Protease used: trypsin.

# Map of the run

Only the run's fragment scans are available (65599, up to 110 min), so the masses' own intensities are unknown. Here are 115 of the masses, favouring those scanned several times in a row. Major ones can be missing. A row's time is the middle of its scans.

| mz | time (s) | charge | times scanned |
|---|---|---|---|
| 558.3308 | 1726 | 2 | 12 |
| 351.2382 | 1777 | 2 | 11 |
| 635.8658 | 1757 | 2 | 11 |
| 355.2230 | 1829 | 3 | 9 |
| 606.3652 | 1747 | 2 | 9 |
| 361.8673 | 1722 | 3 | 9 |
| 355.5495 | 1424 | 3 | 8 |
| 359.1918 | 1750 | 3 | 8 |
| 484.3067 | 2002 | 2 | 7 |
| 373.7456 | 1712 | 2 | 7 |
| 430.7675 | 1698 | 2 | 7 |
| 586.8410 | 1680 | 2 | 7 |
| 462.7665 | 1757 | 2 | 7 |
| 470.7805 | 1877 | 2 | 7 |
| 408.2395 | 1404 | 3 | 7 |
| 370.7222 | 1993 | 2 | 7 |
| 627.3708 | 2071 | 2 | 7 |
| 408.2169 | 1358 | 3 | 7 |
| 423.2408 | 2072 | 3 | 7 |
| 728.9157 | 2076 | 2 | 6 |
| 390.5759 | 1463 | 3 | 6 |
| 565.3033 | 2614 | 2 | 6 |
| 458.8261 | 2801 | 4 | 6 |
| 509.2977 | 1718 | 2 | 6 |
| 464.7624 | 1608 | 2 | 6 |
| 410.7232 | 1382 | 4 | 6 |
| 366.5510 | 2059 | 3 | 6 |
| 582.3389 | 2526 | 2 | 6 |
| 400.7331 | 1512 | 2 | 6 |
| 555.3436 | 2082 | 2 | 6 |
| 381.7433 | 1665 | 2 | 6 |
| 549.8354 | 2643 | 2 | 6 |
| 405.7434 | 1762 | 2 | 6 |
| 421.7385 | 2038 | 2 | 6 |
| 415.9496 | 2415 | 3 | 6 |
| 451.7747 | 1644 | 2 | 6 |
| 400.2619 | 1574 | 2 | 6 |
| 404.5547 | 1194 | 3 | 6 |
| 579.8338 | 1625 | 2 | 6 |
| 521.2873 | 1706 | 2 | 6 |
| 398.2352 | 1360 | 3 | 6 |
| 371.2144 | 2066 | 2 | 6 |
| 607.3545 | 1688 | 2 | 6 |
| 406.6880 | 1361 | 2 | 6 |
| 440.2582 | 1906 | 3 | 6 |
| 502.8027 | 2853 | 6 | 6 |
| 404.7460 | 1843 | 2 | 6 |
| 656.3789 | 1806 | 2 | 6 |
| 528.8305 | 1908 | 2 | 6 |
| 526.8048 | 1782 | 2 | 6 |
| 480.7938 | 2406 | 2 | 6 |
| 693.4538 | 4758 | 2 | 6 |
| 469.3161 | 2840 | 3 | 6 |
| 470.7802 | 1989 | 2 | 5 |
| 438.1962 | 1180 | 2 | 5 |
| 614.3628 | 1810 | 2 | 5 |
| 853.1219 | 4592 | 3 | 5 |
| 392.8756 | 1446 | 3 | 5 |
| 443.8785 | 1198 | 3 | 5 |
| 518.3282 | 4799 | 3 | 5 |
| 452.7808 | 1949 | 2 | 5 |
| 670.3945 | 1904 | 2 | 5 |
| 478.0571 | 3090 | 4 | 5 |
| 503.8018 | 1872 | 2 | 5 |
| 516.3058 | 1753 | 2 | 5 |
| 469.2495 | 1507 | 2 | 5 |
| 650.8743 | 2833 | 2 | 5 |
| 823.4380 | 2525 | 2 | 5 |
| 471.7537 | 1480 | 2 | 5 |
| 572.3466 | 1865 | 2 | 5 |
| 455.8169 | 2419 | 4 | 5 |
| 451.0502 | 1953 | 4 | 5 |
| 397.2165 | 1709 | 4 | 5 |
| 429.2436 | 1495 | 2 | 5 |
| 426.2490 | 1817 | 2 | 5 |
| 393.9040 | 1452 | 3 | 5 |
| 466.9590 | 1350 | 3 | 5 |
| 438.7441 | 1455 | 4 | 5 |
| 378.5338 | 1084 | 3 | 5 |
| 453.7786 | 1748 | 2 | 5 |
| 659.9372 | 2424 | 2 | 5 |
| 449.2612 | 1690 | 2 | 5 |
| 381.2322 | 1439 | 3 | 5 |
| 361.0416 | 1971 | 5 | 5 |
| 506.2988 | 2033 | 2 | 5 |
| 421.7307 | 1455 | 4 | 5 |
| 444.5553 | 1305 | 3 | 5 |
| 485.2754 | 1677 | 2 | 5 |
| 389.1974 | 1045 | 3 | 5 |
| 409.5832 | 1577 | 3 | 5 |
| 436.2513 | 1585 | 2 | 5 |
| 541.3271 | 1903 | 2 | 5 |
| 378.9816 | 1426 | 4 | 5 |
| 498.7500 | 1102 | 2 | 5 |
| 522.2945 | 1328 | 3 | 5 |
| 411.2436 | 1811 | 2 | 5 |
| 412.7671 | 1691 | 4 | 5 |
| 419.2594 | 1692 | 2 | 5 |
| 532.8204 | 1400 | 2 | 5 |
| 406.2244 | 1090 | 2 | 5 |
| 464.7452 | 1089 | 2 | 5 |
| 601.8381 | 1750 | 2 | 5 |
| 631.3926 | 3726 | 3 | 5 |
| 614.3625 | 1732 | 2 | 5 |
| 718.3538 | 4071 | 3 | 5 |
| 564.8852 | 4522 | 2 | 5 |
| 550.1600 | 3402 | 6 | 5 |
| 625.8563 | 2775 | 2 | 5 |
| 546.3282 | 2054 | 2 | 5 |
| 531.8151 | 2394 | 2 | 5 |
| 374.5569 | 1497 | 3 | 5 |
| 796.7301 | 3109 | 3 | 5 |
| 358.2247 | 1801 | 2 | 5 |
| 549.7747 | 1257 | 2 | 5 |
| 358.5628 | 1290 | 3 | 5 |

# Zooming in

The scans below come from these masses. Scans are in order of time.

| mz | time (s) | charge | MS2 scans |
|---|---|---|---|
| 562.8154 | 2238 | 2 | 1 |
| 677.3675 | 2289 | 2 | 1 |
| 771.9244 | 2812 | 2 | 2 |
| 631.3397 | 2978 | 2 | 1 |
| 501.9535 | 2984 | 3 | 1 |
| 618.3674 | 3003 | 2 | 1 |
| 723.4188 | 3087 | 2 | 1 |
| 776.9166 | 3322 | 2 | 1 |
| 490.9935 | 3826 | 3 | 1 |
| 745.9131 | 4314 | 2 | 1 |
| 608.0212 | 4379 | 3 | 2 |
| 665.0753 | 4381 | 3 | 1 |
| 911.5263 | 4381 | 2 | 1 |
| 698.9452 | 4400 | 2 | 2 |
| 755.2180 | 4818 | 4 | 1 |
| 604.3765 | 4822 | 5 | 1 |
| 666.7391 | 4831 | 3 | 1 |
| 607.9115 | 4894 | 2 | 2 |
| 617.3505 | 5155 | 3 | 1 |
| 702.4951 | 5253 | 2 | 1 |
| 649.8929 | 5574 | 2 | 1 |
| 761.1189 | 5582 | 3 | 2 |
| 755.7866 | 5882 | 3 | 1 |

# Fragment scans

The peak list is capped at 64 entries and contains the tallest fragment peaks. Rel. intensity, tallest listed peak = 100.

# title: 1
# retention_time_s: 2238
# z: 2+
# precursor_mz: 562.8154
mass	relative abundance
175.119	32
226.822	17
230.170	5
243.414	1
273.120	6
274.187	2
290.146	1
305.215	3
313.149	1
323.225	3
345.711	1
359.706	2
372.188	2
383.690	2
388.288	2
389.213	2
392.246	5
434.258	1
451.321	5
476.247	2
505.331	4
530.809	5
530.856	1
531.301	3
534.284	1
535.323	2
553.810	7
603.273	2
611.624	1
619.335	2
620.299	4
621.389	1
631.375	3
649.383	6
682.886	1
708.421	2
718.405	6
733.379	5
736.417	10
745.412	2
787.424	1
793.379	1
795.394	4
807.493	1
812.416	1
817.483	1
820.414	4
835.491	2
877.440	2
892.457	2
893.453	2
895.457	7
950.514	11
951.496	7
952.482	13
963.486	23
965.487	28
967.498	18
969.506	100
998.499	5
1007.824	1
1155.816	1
Call: [+304.2071]-SLGSSVDR
Estimated confidence: confident, 99%
Fragment matches: y1 (175.119); b7 (950.514); b5 (736.417); parent-H2O++ (553.810); y2-NH3 (273.120); b4 (649.383); b5-H2O (718.405); b1 (392.246); y7 (733.379); y6 (620.299); b2 (505.331); whole tag (305.215); b4-H2O (631.375); y6-NH3 (603.273); y4 (476.247); b6 (835.491); y3-NH3 (372.188); y3 (389.213); a5 (708.421); a6 (807.493); y2 (290.146); a4 (621.389)

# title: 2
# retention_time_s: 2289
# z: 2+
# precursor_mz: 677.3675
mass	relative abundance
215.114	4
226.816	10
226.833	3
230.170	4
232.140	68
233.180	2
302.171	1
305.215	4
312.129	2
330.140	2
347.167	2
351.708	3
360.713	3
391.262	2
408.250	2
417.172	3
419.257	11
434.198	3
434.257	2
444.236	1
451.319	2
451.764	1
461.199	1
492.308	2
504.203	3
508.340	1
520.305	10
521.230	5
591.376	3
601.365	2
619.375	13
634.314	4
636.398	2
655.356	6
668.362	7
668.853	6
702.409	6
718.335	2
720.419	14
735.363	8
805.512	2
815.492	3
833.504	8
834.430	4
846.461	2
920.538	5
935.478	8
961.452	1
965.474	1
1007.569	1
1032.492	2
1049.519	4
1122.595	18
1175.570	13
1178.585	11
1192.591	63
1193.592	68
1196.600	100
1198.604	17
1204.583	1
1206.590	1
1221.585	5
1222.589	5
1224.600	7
Call: [+304.2071]-NTVTISSDGR
Estimated confidence: confident, 99%
Fragment matches: y2 (232.140); b8 (1122.595); b4 (720.419); b3 (619.375); b1 (419.257); b2 (520.305); y9 (935.478); b5 (833.504); y7 (735.363); parent-H2O++ (668.362); parent-NH3++ (668.853); b4-H2O (702.409); b6 (920.538); y5 (521.230); whole tag (305.215); y2-NH3 (215.114); y6 (634.314); y8 (834.430); y5-NH3 (504.203); y4 (434.198); a3 (591.376); b5-H2O (815.492); y4-NH3 (417.172); y3 (347.167); y3-NH3 (330.140); a2 (492.308); a1 (391.262); y7-NH3 (718.335); b3-H2O (601.365); a5 (805.512); b7 (1007.569); int. TVT (302.171)

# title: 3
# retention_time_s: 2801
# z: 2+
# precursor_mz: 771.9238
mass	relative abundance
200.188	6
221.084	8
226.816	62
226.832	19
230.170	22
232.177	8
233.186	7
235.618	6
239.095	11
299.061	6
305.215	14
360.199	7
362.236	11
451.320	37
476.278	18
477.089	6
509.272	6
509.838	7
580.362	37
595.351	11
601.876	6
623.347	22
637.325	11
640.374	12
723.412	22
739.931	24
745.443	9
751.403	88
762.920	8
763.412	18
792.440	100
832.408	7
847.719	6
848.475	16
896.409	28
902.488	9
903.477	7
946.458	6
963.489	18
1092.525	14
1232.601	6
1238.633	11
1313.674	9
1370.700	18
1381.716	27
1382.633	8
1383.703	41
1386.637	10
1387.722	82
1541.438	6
Call: [+304.2071]-GNFQPDEK[+304.2071]
Estimated confidence: confident, 99%
Fragment matches: y4 (792.440); b4 (751.403); y1 (451.320); y2 (580.362); b3 (623.347); a4 (723.412); b2 (476.278); b6 (963.489); parent-NH3++ (763.412); b7 (1092.525); whole tag (305.215); b1 (362.236); a3 (595.351); y5-H2O (902.488); parent-H2O++ (762.920); y5-NH3 (903.477); b6-NH3 (946.458)

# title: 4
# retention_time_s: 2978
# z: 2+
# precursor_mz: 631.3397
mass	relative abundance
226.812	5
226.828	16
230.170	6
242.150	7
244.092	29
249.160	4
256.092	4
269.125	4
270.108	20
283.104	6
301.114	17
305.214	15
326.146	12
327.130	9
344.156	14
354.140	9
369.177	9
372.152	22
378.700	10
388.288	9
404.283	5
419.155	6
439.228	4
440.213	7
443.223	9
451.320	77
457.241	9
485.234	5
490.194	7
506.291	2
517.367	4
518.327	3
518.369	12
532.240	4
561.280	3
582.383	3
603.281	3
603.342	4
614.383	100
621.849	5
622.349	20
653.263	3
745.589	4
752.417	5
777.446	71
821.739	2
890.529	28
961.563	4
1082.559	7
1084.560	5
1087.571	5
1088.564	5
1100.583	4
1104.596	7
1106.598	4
Call: GADGALYYK[+304.2071]
Estimated confidence: confident, 99%
Fragment matches: y2 (614.383); y1 (451.320); y3 (777.446); b3 (244.092); y4 (890.529); b5 (372.152); b4 (301.114); whole tag (305.214); a5 (344.156); a6 (457.241); b5-H2O (354.140); int. GAL (242.150); b4-H2O (283.104); b6 (485.234); y5 (961.563)

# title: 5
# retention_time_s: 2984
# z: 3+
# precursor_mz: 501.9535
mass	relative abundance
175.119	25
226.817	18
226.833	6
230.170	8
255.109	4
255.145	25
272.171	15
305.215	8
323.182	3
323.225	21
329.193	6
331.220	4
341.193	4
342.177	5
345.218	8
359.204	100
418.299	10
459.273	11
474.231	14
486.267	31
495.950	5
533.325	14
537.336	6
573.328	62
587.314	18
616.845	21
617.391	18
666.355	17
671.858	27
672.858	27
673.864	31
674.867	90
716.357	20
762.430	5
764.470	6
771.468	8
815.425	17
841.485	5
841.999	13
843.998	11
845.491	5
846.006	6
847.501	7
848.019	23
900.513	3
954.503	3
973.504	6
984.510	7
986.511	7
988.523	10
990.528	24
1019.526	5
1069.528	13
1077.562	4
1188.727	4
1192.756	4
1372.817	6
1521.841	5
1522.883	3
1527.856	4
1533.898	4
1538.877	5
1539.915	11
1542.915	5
Call: [+304.2071]-IDRVEIDSPR
Estimated confidence: confident, 99%
Fragment matches: y3 (359.204); b7++ (573.328); y8++ (486.267); y2-NH3 (255.145); y1 (175.119); b8++ (616.845); y6 (716.357); y5 (587.314); y7 (815.425); y2 (272.171); y4 (474.231); b2 (533.325); y9-NH3 (1069.528); b5++ (459.273); b1 (418.299); b3++ (345.218); whole tag (305.215); b4-NH3 (771.468); y3-NH3 (342.177); parent-H2O+++ (495.950); y3-H2O (341.193); y8-NH3 (954.503); b5-NH3 (900.513)

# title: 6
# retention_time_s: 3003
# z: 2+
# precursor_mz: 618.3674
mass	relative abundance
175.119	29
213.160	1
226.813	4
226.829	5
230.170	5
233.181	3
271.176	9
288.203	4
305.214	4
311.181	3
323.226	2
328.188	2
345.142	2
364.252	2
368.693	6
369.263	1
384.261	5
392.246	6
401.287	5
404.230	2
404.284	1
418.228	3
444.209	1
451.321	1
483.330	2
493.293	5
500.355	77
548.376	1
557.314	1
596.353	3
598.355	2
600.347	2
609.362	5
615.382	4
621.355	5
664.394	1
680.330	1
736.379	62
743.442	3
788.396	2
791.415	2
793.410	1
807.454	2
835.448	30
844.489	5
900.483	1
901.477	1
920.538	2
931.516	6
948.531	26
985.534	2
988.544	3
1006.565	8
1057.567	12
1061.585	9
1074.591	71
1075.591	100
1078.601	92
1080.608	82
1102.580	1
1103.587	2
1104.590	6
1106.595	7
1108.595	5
Call: [+304.2071]-STQDVLIR
Estimated confidence: confident, 99%
Fragment matches: y4 (500.355); b4 (736.379); b5 (835.448); y1 (175.119); b6 (948.531); y2-NH3 (271.176); b1 (392.246); y7 (844.489); b3 (621.355); y3-NH3 (384.261); y3 (401.287); b2 (493.293); parent-H2O++ (609.362); whole tag (305.214); y5 (615.382); y2 (288.203); y6 (743.442); int. TQD (345.142); y5-NH3 (598.355); a5 (807.454); a6 (920.538); a1 (364.252); int. DVL (328.188); y4-NH3 (483.330); int. TQDV (444.209)

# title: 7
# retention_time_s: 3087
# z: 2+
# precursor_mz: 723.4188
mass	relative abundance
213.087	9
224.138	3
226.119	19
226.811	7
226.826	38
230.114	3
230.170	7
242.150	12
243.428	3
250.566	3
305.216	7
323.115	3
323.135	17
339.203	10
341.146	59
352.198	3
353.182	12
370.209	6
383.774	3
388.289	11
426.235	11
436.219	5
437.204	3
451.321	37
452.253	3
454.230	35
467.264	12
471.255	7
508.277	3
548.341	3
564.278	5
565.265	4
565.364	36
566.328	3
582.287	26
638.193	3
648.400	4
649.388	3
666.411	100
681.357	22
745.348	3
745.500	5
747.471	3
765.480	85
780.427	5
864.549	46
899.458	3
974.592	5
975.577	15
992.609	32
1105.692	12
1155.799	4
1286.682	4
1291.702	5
Call: DPQLQVVTNK[+304.2071]
Estimated confidence: confident, 99%
Fragment matches: y3 (666.411); y4 (765.480); b3 (341.146); y5 (864.549); y1 (451.321); y2 (565.364); b4 (454.230); y6 (992.609); b5 (582.287); b6 (681.357); int. PQ (226.119); b3-H2O (323.135); y6-NH3 (975.577); int. PQLQ (467.264); int. QL (242.150); y7 (1105.692); a4 (426.235); int. PQL (339.203); b2 (213.087); whole tag (305.216); int. QLQ (370.209); b7 (780.427); b4-H2O (436.219); y6-H2O (974.592); b5-H2O (564.278); b5-NH3 (565.265); y3-H2O (648.400); b4-NH3 (437.204); y4-H2O (747.471); int. PQLQV (566.328); y3-NH3 (649.388); y2-NH3 (548.341)

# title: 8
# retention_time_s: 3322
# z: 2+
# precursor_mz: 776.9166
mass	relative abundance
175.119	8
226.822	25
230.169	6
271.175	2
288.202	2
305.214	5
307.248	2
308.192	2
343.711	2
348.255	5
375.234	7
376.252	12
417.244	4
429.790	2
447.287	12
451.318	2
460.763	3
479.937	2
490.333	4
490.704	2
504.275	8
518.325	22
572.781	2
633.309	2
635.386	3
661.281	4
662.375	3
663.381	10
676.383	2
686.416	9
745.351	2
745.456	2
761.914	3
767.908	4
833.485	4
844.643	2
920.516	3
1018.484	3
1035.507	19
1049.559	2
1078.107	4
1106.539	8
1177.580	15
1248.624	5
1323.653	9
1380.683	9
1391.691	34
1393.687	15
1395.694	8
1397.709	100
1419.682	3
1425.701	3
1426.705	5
Call: [+304.2071]-AAAPAFSEESIR
Estimated confidence: confident, 99%
Fragment matches: b3 (518.325); y9 (1035.507); y11 (1177.580); b1 (376.252); b2 (447.287); b5 (686.416); y10 (1106.539); y1 (175.119); y4 (504.275); y3 (375.234); a1 (348.255); whole tag (305.214); b6 (833.485); parent-H2O++ (767.908); int. PAFSEE (661.281); a3 (490.333); y9-NH3 (1018.484); b7 (920.516); y2-NH3 (271.175); b8 (1049.559); y2 (288.202)

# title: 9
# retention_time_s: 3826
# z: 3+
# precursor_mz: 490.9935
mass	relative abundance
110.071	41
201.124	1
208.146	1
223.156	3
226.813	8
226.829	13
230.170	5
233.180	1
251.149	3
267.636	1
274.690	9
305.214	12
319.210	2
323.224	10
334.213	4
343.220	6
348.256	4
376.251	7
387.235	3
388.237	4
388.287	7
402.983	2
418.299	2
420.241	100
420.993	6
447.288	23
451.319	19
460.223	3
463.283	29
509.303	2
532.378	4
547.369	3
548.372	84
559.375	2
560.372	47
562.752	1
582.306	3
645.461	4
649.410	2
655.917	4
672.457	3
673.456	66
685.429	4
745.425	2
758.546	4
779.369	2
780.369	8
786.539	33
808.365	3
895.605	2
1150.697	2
Call: [+304.2071]-AALLLHPK[+304.2071]
Estimated confidence: confident, 99%
Fragment matches: y2 (548.372); b4 (673.456); b3 (560.372); Imm-H (110.071); b5 (786.539); b2 (447.288); y1 (451.319); whole tag (305.214); y2++ (274.690); b1 (376.251); y3++ (343.220); a4 (645.461); a1 (348.256); a3 (532.378); y3 (685.429); a5 (758.546); int. LH-CO (223.156); int. LH (251.149)

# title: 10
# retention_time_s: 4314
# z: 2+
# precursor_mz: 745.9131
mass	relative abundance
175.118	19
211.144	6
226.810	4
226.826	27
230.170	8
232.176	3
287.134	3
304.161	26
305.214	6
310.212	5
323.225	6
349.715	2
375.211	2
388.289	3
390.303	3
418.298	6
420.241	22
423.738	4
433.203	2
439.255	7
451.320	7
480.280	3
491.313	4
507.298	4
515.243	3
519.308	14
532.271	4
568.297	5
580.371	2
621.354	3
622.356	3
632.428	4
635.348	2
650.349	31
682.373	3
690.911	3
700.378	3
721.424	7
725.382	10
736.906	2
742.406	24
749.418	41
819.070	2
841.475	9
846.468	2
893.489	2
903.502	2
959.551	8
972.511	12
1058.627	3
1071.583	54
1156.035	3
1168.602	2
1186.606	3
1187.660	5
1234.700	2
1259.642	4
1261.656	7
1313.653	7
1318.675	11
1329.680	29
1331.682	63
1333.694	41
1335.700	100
Call: [+304.2071]-DVMVPLVEER
Estimated confidence: confident, 99%
Fragment matches: y9 (1071.583); b4 (749.418); b3 (650.349); y2 (304.161); y6 (742.406); b1 (420.241); y1 (175.118); b2 (519.308); y8 (972.511); y6-NH3 (725.382); y7 (841.475); b6 (959.551); int. PLVE (439.255); a4 (721.424); int. PL (211.144); whole tag (305.214); int. PLVEE (568.297); b8 (1187.660); int. VPL (310.212); a2 (491.313); y4 (532.271); b7 (1058.627); a3 (622.356); y2-NH3 (287.134); y4-NH3 (515.243); b5 (846.468); parent-H2O++ (736.906); y3 (433.203)

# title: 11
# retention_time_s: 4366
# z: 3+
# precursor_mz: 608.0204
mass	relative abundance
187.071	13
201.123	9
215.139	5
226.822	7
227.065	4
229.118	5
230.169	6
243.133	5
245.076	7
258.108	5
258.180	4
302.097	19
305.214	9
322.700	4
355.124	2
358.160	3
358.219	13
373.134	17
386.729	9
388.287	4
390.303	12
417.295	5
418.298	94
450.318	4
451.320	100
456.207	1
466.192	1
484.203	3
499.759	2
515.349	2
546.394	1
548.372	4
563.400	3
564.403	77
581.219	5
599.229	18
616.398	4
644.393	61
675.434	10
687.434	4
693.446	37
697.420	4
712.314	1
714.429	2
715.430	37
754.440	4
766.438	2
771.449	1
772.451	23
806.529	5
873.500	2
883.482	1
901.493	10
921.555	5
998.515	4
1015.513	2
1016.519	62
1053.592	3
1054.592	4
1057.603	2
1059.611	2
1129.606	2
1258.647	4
Call: [+304.2071]-LPEAGEDLELK[+304.2071]
Estimated confidence: confident, 99%
Fragment matches: y1 (451.320); b1 (418.298); y2 (564.403); b7 (1016.519); b3 (644.393); y3 (693.446); b4 (715.430); b5 (772.451); int. GED (302.097); int. PEAGED (599.229); int. AGED (373.134); int. GE (187.071); a1 (390.303); b6 (901.493); y3-H2O (675.434); int. DL-CO (201.123); whole tag (305.214); int. ED (245.076); y4 (806.529); int. LE (243.133); int. EAG (258.108); int. LE-CO (215.139); int. DL (229.118); y5 (921.555); a3 (616.398); int. ED-H2O (227.065); b4-H2O (697.420); a4 (687.434); b5-H2O (754.440); b9 (1258.647); b7-H2O (998.515); int. EDL (358.160); int. PEAGE (484.203); b8 (1129.606); a6 (873.500); b2 (515.349); b6-H2O (883.482); y2-H2O (546.394)

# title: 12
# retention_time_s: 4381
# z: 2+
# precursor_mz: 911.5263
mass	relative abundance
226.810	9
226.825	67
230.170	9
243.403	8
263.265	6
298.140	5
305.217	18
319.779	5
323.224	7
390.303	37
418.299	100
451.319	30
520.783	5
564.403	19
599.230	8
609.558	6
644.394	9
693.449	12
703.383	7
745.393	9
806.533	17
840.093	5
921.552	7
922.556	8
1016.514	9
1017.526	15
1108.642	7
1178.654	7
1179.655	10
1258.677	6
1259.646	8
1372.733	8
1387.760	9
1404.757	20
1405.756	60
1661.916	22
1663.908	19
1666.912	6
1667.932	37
The same neutral mass as scan 11, in a different charge state and at about the same time. The peaks in common include that scan's b1, b3, b7, y1, y2, y3, y4 and y5.
Call: [+304.2071]-LPEAGEDLELK[+304.2071]
Estimated confidence: confident, 99%
Fragment matches: b1 (418.299); a1 (390.303); y1 (451.319); y10 (1404.757); y2 (564.403); whole tag (305.217); y4 (806.533); y3 (693.449); y8 isotope (1179.655); b3 (644.394); b7 (1016.514); int. PEAGED (599.230); y5 (921.552); y8 (1178.654); int. PEA (298.140)

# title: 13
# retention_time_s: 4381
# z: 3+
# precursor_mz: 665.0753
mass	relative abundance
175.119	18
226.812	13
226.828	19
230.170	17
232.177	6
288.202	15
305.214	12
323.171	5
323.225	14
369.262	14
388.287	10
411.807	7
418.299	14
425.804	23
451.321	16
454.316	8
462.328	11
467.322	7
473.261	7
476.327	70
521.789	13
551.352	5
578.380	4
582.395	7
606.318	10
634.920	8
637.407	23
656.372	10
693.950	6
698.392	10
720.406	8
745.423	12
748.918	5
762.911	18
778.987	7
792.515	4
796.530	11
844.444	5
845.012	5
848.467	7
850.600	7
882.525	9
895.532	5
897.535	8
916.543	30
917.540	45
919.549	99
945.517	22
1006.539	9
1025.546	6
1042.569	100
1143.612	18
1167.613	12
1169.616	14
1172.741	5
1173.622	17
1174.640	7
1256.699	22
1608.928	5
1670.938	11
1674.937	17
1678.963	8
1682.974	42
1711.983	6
Call: [+304.2071]-K[+304.2071]LTPPQISTLMR
Estimated confidence: confident, 99%
Fragment matches: y9 (1042.569); b3++ (476.327); b2++ (425.804); b6++ (637.407); y8 (945.517); y11 (1256.699); y1 (175.119); y10 (1143.612); b1++ (369.262); y9++ (521.789); whole tag (305.214); y6 (720.406); y7 (848.467); b3-H2O++ (467.322); b2 (850.600); b9-H2O++ (778.987); y8++ (473.261); y9-NH3 (1025.546); b7++ (693.950); int. PPQ (323.171)

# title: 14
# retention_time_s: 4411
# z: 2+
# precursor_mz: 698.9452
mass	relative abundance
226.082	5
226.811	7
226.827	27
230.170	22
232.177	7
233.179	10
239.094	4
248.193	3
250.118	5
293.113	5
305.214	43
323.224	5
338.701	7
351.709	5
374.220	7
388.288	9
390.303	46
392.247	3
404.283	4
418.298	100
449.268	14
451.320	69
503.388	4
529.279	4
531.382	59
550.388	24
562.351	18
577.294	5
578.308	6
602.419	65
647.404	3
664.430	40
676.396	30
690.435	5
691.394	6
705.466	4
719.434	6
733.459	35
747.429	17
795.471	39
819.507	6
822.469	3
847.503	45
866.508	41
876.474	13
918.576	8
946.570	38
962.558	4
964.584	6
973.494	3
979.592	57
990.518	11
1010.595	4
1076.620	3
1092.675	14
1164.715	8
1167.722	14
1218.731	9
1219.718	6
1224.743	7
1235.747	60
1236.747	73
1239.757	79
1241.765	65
Call: [+304.2071]-ILAMNVK[+304.2071]
Estimated confidence: confident, 99%
Fragment matches: b1 (418.298); y1 (451.320); b3 (602.419); b2 (531.382); y6 (979.592); a1 (390.303); b5 (847.503); whole tag (305.214); y5 (866.508); y3 (664.430); y4 (795.471); b6 (946.570); b4 (733.459); y2 (550.388); a6 (918.576); a5 (819.507); parent-NH3++ (690.435); a4 (705.466); a2 (503.388); y6-NH3 (962.558); y3-NH3 (647.404)

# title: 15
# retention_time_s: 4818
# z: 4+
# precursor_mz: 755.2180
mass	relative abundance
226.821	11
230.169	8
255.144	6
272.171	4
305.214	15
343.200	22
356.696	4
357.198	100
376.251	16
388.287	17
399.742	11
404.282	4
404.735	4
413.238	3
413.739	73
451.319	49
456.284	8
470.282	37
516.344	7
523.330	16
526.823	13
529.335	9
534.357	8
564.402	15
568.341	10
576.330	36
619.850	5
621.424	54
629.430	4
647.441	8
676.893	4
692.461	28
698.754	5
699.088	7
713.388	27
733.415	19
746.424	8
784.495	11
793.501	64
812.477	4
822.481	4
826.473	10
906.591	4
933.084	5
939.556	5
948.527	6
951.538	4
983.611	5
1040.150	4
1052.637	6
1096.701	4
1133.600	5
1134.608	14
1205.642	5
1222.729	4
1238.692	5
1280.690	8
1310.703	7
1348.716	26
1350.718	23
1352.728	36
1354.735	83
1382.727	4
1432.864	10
Call: [+304.2071]-VGDHLILTK[+304.2071]PLGTGTLTAGLK[+304.2071]
Estimated confidence: confident, 99%
Fragment matches: b4++ (357.198); b5++ (413.739); y5 (793.501); y3 (621.424); y1 (451.319); b6++ (470.282); b3 (576.330); y4 (692.461); b4 (713.388); y2 (564.402); whole tag (305.214); b7++ (526.823); b9-H2O++ (784.495); y12 (1432.864); b5 (826.473); b8-H2O++ (568.341); b9+++ (529.335); int. LTK[+304.2071] (647.441); int. TK[+304.2071] (534.357); int. TK[+304.2071]-H2O (516.344); b7 (1052.637); b6 (939.556); y14++ (983.611); y13++ (933.084); b1 (404.282); int. LTK[+304.2071]-H2O (629.430); y6 (906.591); y15++ (1040.150); y16++ (1096.701); y10 (1222.729); b5-H2O++ (404.735)

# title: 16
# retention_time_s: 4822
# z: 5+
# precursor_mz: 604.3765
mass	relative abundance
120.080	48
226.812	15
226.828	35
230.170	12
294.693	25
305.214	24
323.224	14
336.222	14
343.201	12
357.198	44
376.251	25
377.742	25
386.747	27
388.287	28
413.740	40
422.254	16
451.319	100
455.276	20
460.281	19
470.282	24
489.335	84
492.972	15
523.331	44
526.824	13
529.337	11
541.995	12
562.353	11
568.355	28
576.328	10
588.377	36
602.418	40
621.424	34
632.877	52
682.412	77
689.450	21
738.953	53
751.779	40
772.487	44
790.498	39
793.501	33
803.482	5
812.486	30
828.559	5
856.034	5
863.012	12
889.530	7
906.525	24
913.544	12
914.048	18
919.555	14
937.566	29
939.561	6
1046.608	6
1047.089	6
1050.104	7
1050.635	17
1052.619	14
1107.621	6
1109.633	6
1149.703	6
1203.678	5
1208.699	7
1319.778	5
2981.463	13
Same neutral mass as scan 15, in a different charge state and at about the same time. Recurring here: that scan's b5++, b6, b6++, b7++, b9+++, y1, y3 and y5.
Call: [+304.2071]-VGDHLILTK[+304.2071]PLGTGTLTAGLK[+304.2071]
Estimated confidence: fairly confident, 90%
Fragment matches: y1 (451.319); b4++ (357.198); b5++ (413.740); y3 (621.424); y5 (793.501); b6++ (470.282); whole tag (305.214); b7++ (526.824); b9+++ (529.337); b3 (576.328); b6 (939.561)

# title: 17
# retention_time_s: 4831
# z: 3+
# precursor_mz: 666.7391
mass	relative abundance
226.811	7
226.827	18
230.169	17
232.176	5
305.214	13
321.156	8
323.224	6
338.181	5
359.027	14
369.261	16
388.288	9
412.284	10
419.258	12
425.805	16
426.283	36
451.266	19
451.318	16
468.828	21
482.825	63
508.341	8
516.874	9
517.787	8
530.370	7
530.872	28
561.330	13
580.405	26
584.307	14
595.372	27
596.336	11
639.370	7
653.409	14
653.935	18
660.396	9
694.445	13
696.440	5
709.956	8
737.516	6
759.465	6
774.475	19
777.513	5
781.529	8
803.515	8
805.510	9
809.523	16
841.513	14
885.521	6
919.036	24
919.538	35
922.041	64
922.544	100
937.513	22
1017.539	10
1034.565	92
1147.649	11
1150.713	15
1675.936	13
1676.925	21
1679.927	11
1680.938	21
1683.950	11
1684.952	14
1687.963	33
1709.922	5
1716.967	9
Call: [+304.2071]-NK[+304.2071]LPPFIEIYR
Estimated confidence: confident, 99%
Fragment matches: y8 (1034.565); b3++ (482.825); b2++ (426.283); y7 (937.513); y3 (451.266); b8++ (774.475); b6++ (653.409); int. PPFIE (584.307); whole tag (305.214); b1 (419.258); y9 (1147.649); y8-NH3 (1017.539); b7++ (709.956); y8++ (517.787); y2-NH3 (321.156); y2 (338.181)
Further peaks fit a co-eluting peptide: [+304.2071]-K[+304.2071]IPLVFVSGK[+304.2071]/3 at m/z 667.44, with y1 (451.318); y2 (508.341); y3 (595.372); y4 (694.445); y5 (841.513); y8 (1150.713)

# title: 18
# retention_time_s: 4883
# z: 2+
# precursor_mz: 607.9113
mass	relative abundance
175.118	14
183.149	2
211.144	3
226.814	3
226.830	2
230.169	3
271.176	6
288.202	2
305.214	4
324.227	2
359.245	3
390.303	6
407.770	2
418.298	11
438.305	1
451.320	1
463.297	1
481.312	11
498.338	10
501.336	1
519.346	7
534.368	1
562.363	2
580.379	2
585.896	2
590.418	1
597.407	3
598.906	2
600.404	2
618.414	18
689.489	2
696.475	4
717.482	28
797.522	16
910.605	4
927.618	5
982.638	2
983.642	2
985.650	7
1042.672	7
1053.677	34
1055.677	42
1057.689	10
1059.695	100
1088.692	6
Call: [+304.2071]-ITVVPILR
Estimated confidence: confident, 99%
Fragment matches: b4 (717.482); b3 (618.414); y7 (797.522); y1 (175.118); y4-NH3 (481.312); b1 (418.298); y4 (498.338); b2 (519.346); y2-NH3 (271.176); a1 (390.303); b6 (927.618); whole tag (305.214); y6 (696.475); y5 (597.407); int. PIL (324.227); parent-H2O++ (598.906); b3-H2O (600.404); a4 (689.489); y2 (288.202); y5-NH3 (580.379); a3 (590.418); b2-H2O (501.336)

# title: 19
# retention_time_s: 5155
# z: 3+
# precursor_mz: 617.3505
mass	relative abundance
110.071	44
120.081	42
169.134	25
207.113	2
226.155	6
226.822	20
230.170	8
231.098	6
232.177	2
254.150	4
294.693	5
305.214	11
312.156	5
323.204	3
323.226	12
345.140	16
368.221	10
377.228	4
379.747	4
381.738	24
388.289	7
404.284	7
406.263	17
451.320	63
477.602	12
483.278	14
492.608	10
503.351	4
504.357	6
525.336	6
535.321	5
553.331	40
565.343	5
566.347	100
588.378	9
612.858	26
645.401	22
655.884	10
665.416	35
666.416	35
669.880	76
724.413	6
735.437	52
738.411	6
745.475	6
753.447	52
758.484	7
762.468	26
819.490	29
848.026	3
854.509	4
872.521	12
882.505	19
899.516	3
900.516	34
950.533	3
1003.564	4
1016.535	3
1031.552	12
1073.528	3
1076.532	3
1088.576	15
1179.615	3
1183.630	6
Call: [+304.2071]-TFISFMGPVDK[+304.2071]
Estimated confidence: confident, 99%
Fragment matches: y2 (566.347); y1 (451.320); b4 (753.447); b4-H2O (735.437); Imm-F (120.081); b2 (553.331); b3 (666.416); y3 (665.416); b5 (900.516); y5 (819.490); y4 (762.468); y4++ (381.738); b5-H2O (882.505); b1 (406.263); b7 (1088.576); a5 (872.521); b6 (1031.552); whole tag (305.214); a2 (525.336); b2-H2O (535.321); int. PVD (312.156); int. GPV (254.150); a6 (1003.564); y6 (950.533)

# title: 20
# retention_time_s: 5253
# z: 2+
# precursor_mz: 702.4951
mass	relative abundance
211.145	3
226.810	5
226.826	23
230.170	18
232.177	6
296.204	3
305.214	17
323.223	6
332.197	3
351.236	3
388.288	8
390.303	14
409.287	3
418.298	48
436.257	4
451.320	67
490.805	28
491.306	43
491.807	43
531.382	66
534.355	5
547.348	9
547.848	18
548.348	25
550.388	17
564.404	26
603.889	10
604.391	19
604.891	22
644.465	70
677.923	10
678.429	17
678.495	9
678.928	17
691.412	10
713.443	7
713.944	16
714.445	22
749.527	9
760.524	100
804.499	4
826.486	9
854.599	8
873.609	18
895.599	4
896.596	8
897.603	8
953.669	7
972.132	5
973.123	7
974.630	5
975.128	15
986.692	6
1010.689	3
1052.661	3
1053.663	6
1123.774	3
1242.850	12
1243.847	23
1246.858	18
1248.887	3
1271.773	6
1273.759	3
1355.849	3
Call: [+304.2071]-LIIPLVK[+304.2071]
Estimated confidence: fairly confident, 90%
Fragment matches: y4 (760.524); b3 (644.465); y1 (451.320); b2 (531.382); b1 (418.298); y5 (873.609); whole tag (305.214); y2 (550.388); a1 (390.303); b5 (854.599); b6 (953.669); y6 (986.692); int. IP (211.145)

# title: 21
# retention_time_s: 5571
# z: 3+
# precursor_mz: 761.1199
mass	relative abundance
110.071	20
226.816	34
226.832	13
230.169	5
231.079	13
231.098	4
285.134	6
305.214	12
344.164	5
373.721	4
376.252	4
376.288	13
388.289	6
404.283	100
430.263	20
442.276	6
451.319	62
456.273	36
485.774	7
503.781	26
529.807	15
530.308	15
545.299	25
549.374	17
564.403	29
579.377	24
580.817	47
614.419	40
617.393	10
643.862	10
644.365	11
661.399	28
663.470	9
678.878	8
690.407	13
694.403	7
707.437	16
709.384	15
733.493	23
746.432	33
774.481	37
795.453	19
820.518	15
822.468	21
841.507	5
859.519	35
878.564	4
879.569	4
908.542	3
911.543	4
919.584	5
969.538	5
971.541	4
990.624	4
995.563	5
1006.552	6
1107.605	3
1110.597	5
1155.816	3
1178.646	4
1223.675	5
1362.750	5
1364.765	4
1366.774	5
Call: [+304.2071]-AGIAEIM[+15.9949]TALAVLQQK[+304.2071]
Estimated confidence: confident, 99%
Fragment matches: y1 (451.319); b6 (859.519); b5 (746.432); y2 (579.377); y3 (707.437); y4 (820.518); y3-NH3 (690.407); whole tag (305.214); b4 (617.393); b7 (1006.552); b11 (1362.750); y5 (919.584); b6-H2O (841.507); b1 (376.252); y6 (990.624); b9 (1178.646); b8 (1107.605)
Further peaks fit a co-eluting peptide: [+304.2071]-WAVIHFIDSITENK[+304.2071]/3 at m/z 761.10, with b3 (661.399); y3 (694.403); b4 (774.481); y4 (795.453); b5 (911.543); y6 (995.563); y7 (1110.597); y8 (1223.675)

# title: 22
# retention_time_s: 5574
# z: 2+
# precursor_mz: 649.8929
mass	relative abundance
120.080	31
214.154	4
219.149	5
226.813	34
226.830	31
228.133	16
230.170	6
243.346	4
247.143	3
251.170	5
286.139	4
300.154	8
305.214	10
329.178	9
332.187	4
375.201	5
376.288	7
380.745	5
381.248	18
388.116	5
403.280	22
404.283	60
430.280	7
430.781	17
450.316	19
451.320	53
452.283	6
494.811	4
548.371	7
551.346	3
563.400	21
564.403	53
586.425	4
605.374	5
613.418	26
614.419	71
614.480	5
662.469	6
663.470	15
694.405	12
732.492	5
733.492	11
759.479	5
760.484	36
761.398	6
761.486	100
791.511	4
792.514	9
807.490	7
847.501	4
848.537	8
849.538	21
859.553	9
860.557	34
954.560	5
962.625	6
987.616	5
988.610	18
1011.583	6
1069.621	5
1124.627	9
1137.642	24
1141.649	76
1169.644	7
Call: [+304.2071]-FLEIFGLR
Estimated confidence: tentative, 55%
Fragment matches: Imm-F (120.080); b3 (694.405); whole tag (305.214); b4 (807.490); b1 (452.283); b6 (1011.583); b5 (954.560); y5 (605.374); y7 (847.501)
Further peaks fit a co-eluting peptide: [+304.2071]-VPLFVQIGEVIK[+304.2071]/3 at m/z 650.75, with y1 (451.320); y2 (564.403); b3 (614.419); y3 (663.470); b4 (761.486); y4 (792.514); y5 (849.538); b5 (860.557); b6 (988.610)

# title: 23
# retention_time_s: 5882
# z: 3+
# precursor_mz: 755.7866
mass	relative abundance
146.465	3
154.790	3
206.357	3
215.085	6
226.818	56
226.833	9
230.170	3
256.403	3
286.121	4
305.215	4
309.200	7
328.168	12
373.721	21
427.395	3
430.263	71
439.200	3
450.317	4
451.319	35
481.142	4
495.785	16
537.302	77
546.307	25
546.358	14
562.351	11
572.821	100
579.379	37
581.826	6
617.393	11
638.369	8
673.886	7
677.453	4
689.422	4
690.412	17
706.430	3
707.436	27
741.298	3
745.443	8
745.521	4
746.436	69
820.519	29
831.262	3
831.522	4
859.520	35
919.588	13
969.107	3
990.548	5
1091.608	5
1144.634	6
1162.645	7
Relative to scan 21, the neutral mass is about 16.00 Da lighter. Recurring here: scan 21's b4, b5, b6, y1, y2, y3, y4 and y5. Shifted by that mass: scan 21's b8 to 1091.608, b9 to 1162.645.
Call: [+304.2071]-AGIAEIMTALAVLQQK[+304.2071]
Estimated confidence: confident, 99%
Fragment matches: b5 (746.436); y2 (579.379); y1 (451.319); b6 (859.520); y4 (820.519); y3 (707.436); y3-NH3 (690.412); b3 (546.358); y5 (919.588); b4 (617.393); y2-NH3 (562.351); b9 (1162.645); b9-H2O (1144.634); b8 (1091.608); whole tag (305.215); y3-H2O (689.422); a6 (831.522)

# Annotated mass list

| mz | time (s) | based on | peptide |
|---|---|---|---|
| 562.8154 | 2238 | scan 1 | [+304.2071]-SLGSSVDR |
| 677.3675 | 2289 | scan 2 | [+304.2071]-NTVTISSDGR |
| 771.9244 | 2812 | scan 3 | [+304.2071]-GNFQPDEK[+304.2071] |
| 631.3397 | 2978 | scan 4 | GADGALYYK[+304.2071] |
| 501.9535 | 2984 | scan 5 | [+304.2071]-IDRVEIDSPR |
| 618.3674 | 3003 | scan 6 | [+304.2071]-STQDVLIR |
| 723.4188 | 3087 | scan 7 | DPQLQVVTNK[+304.2071] |
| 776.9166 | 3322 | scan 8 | [+304.2071]-AAAPAFSEESIR |
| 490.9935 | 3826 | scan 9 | [+304.2071]-AALLLHPK[+304.2071] |
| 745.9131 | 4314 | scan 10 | [+304.2071]-DVMVPLVEER |
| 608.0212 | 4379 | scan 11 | [+304.2071]-LPEAGEDLELK[+304.2071] |
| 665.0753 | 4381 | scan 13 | [+304.2071]-K[+304.2071]LTPPQISTLMR |
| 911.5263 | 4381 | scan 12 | [+304.2071]-LPEAGEDLELK[+304.2071] |
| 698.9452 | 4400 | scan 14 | [+304.2071]-ILAMNVK[+304.2071] |
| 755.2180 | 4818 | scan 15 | [+304.2071]-VGDHLILTK[+304.2071]PLGTGTLTAGLK[+304.2071] |
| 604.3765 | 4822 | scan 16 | [+304.2071]-VGDHLILTK[+304.2071]PLGTGTLTAGLK[+304.2071] |
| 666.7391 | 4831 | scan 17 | [+304.2071]-NK[+304.2071]LPPFIEIYR |
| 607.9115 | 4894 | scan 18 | [+304.2071]-ITVVPILR |
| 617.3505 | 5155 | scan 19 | [+304.2071]-TFISFMGPVDK[+304.2071] |
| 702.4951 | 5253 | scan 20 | [+304.2071]-LIIPLVK[+304.2071] |
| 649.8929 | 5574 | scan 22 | [+304.2071]-FLEIFGLR (uncertain) |
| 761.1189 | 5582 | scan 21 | [+304.2071]-AGIAEIM[+15.9949]TALAVLQQK[+304.2071] |
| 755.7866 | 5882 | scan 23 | [+304.2071]-AGIAEIMTALAVLQQK[+304.2071] |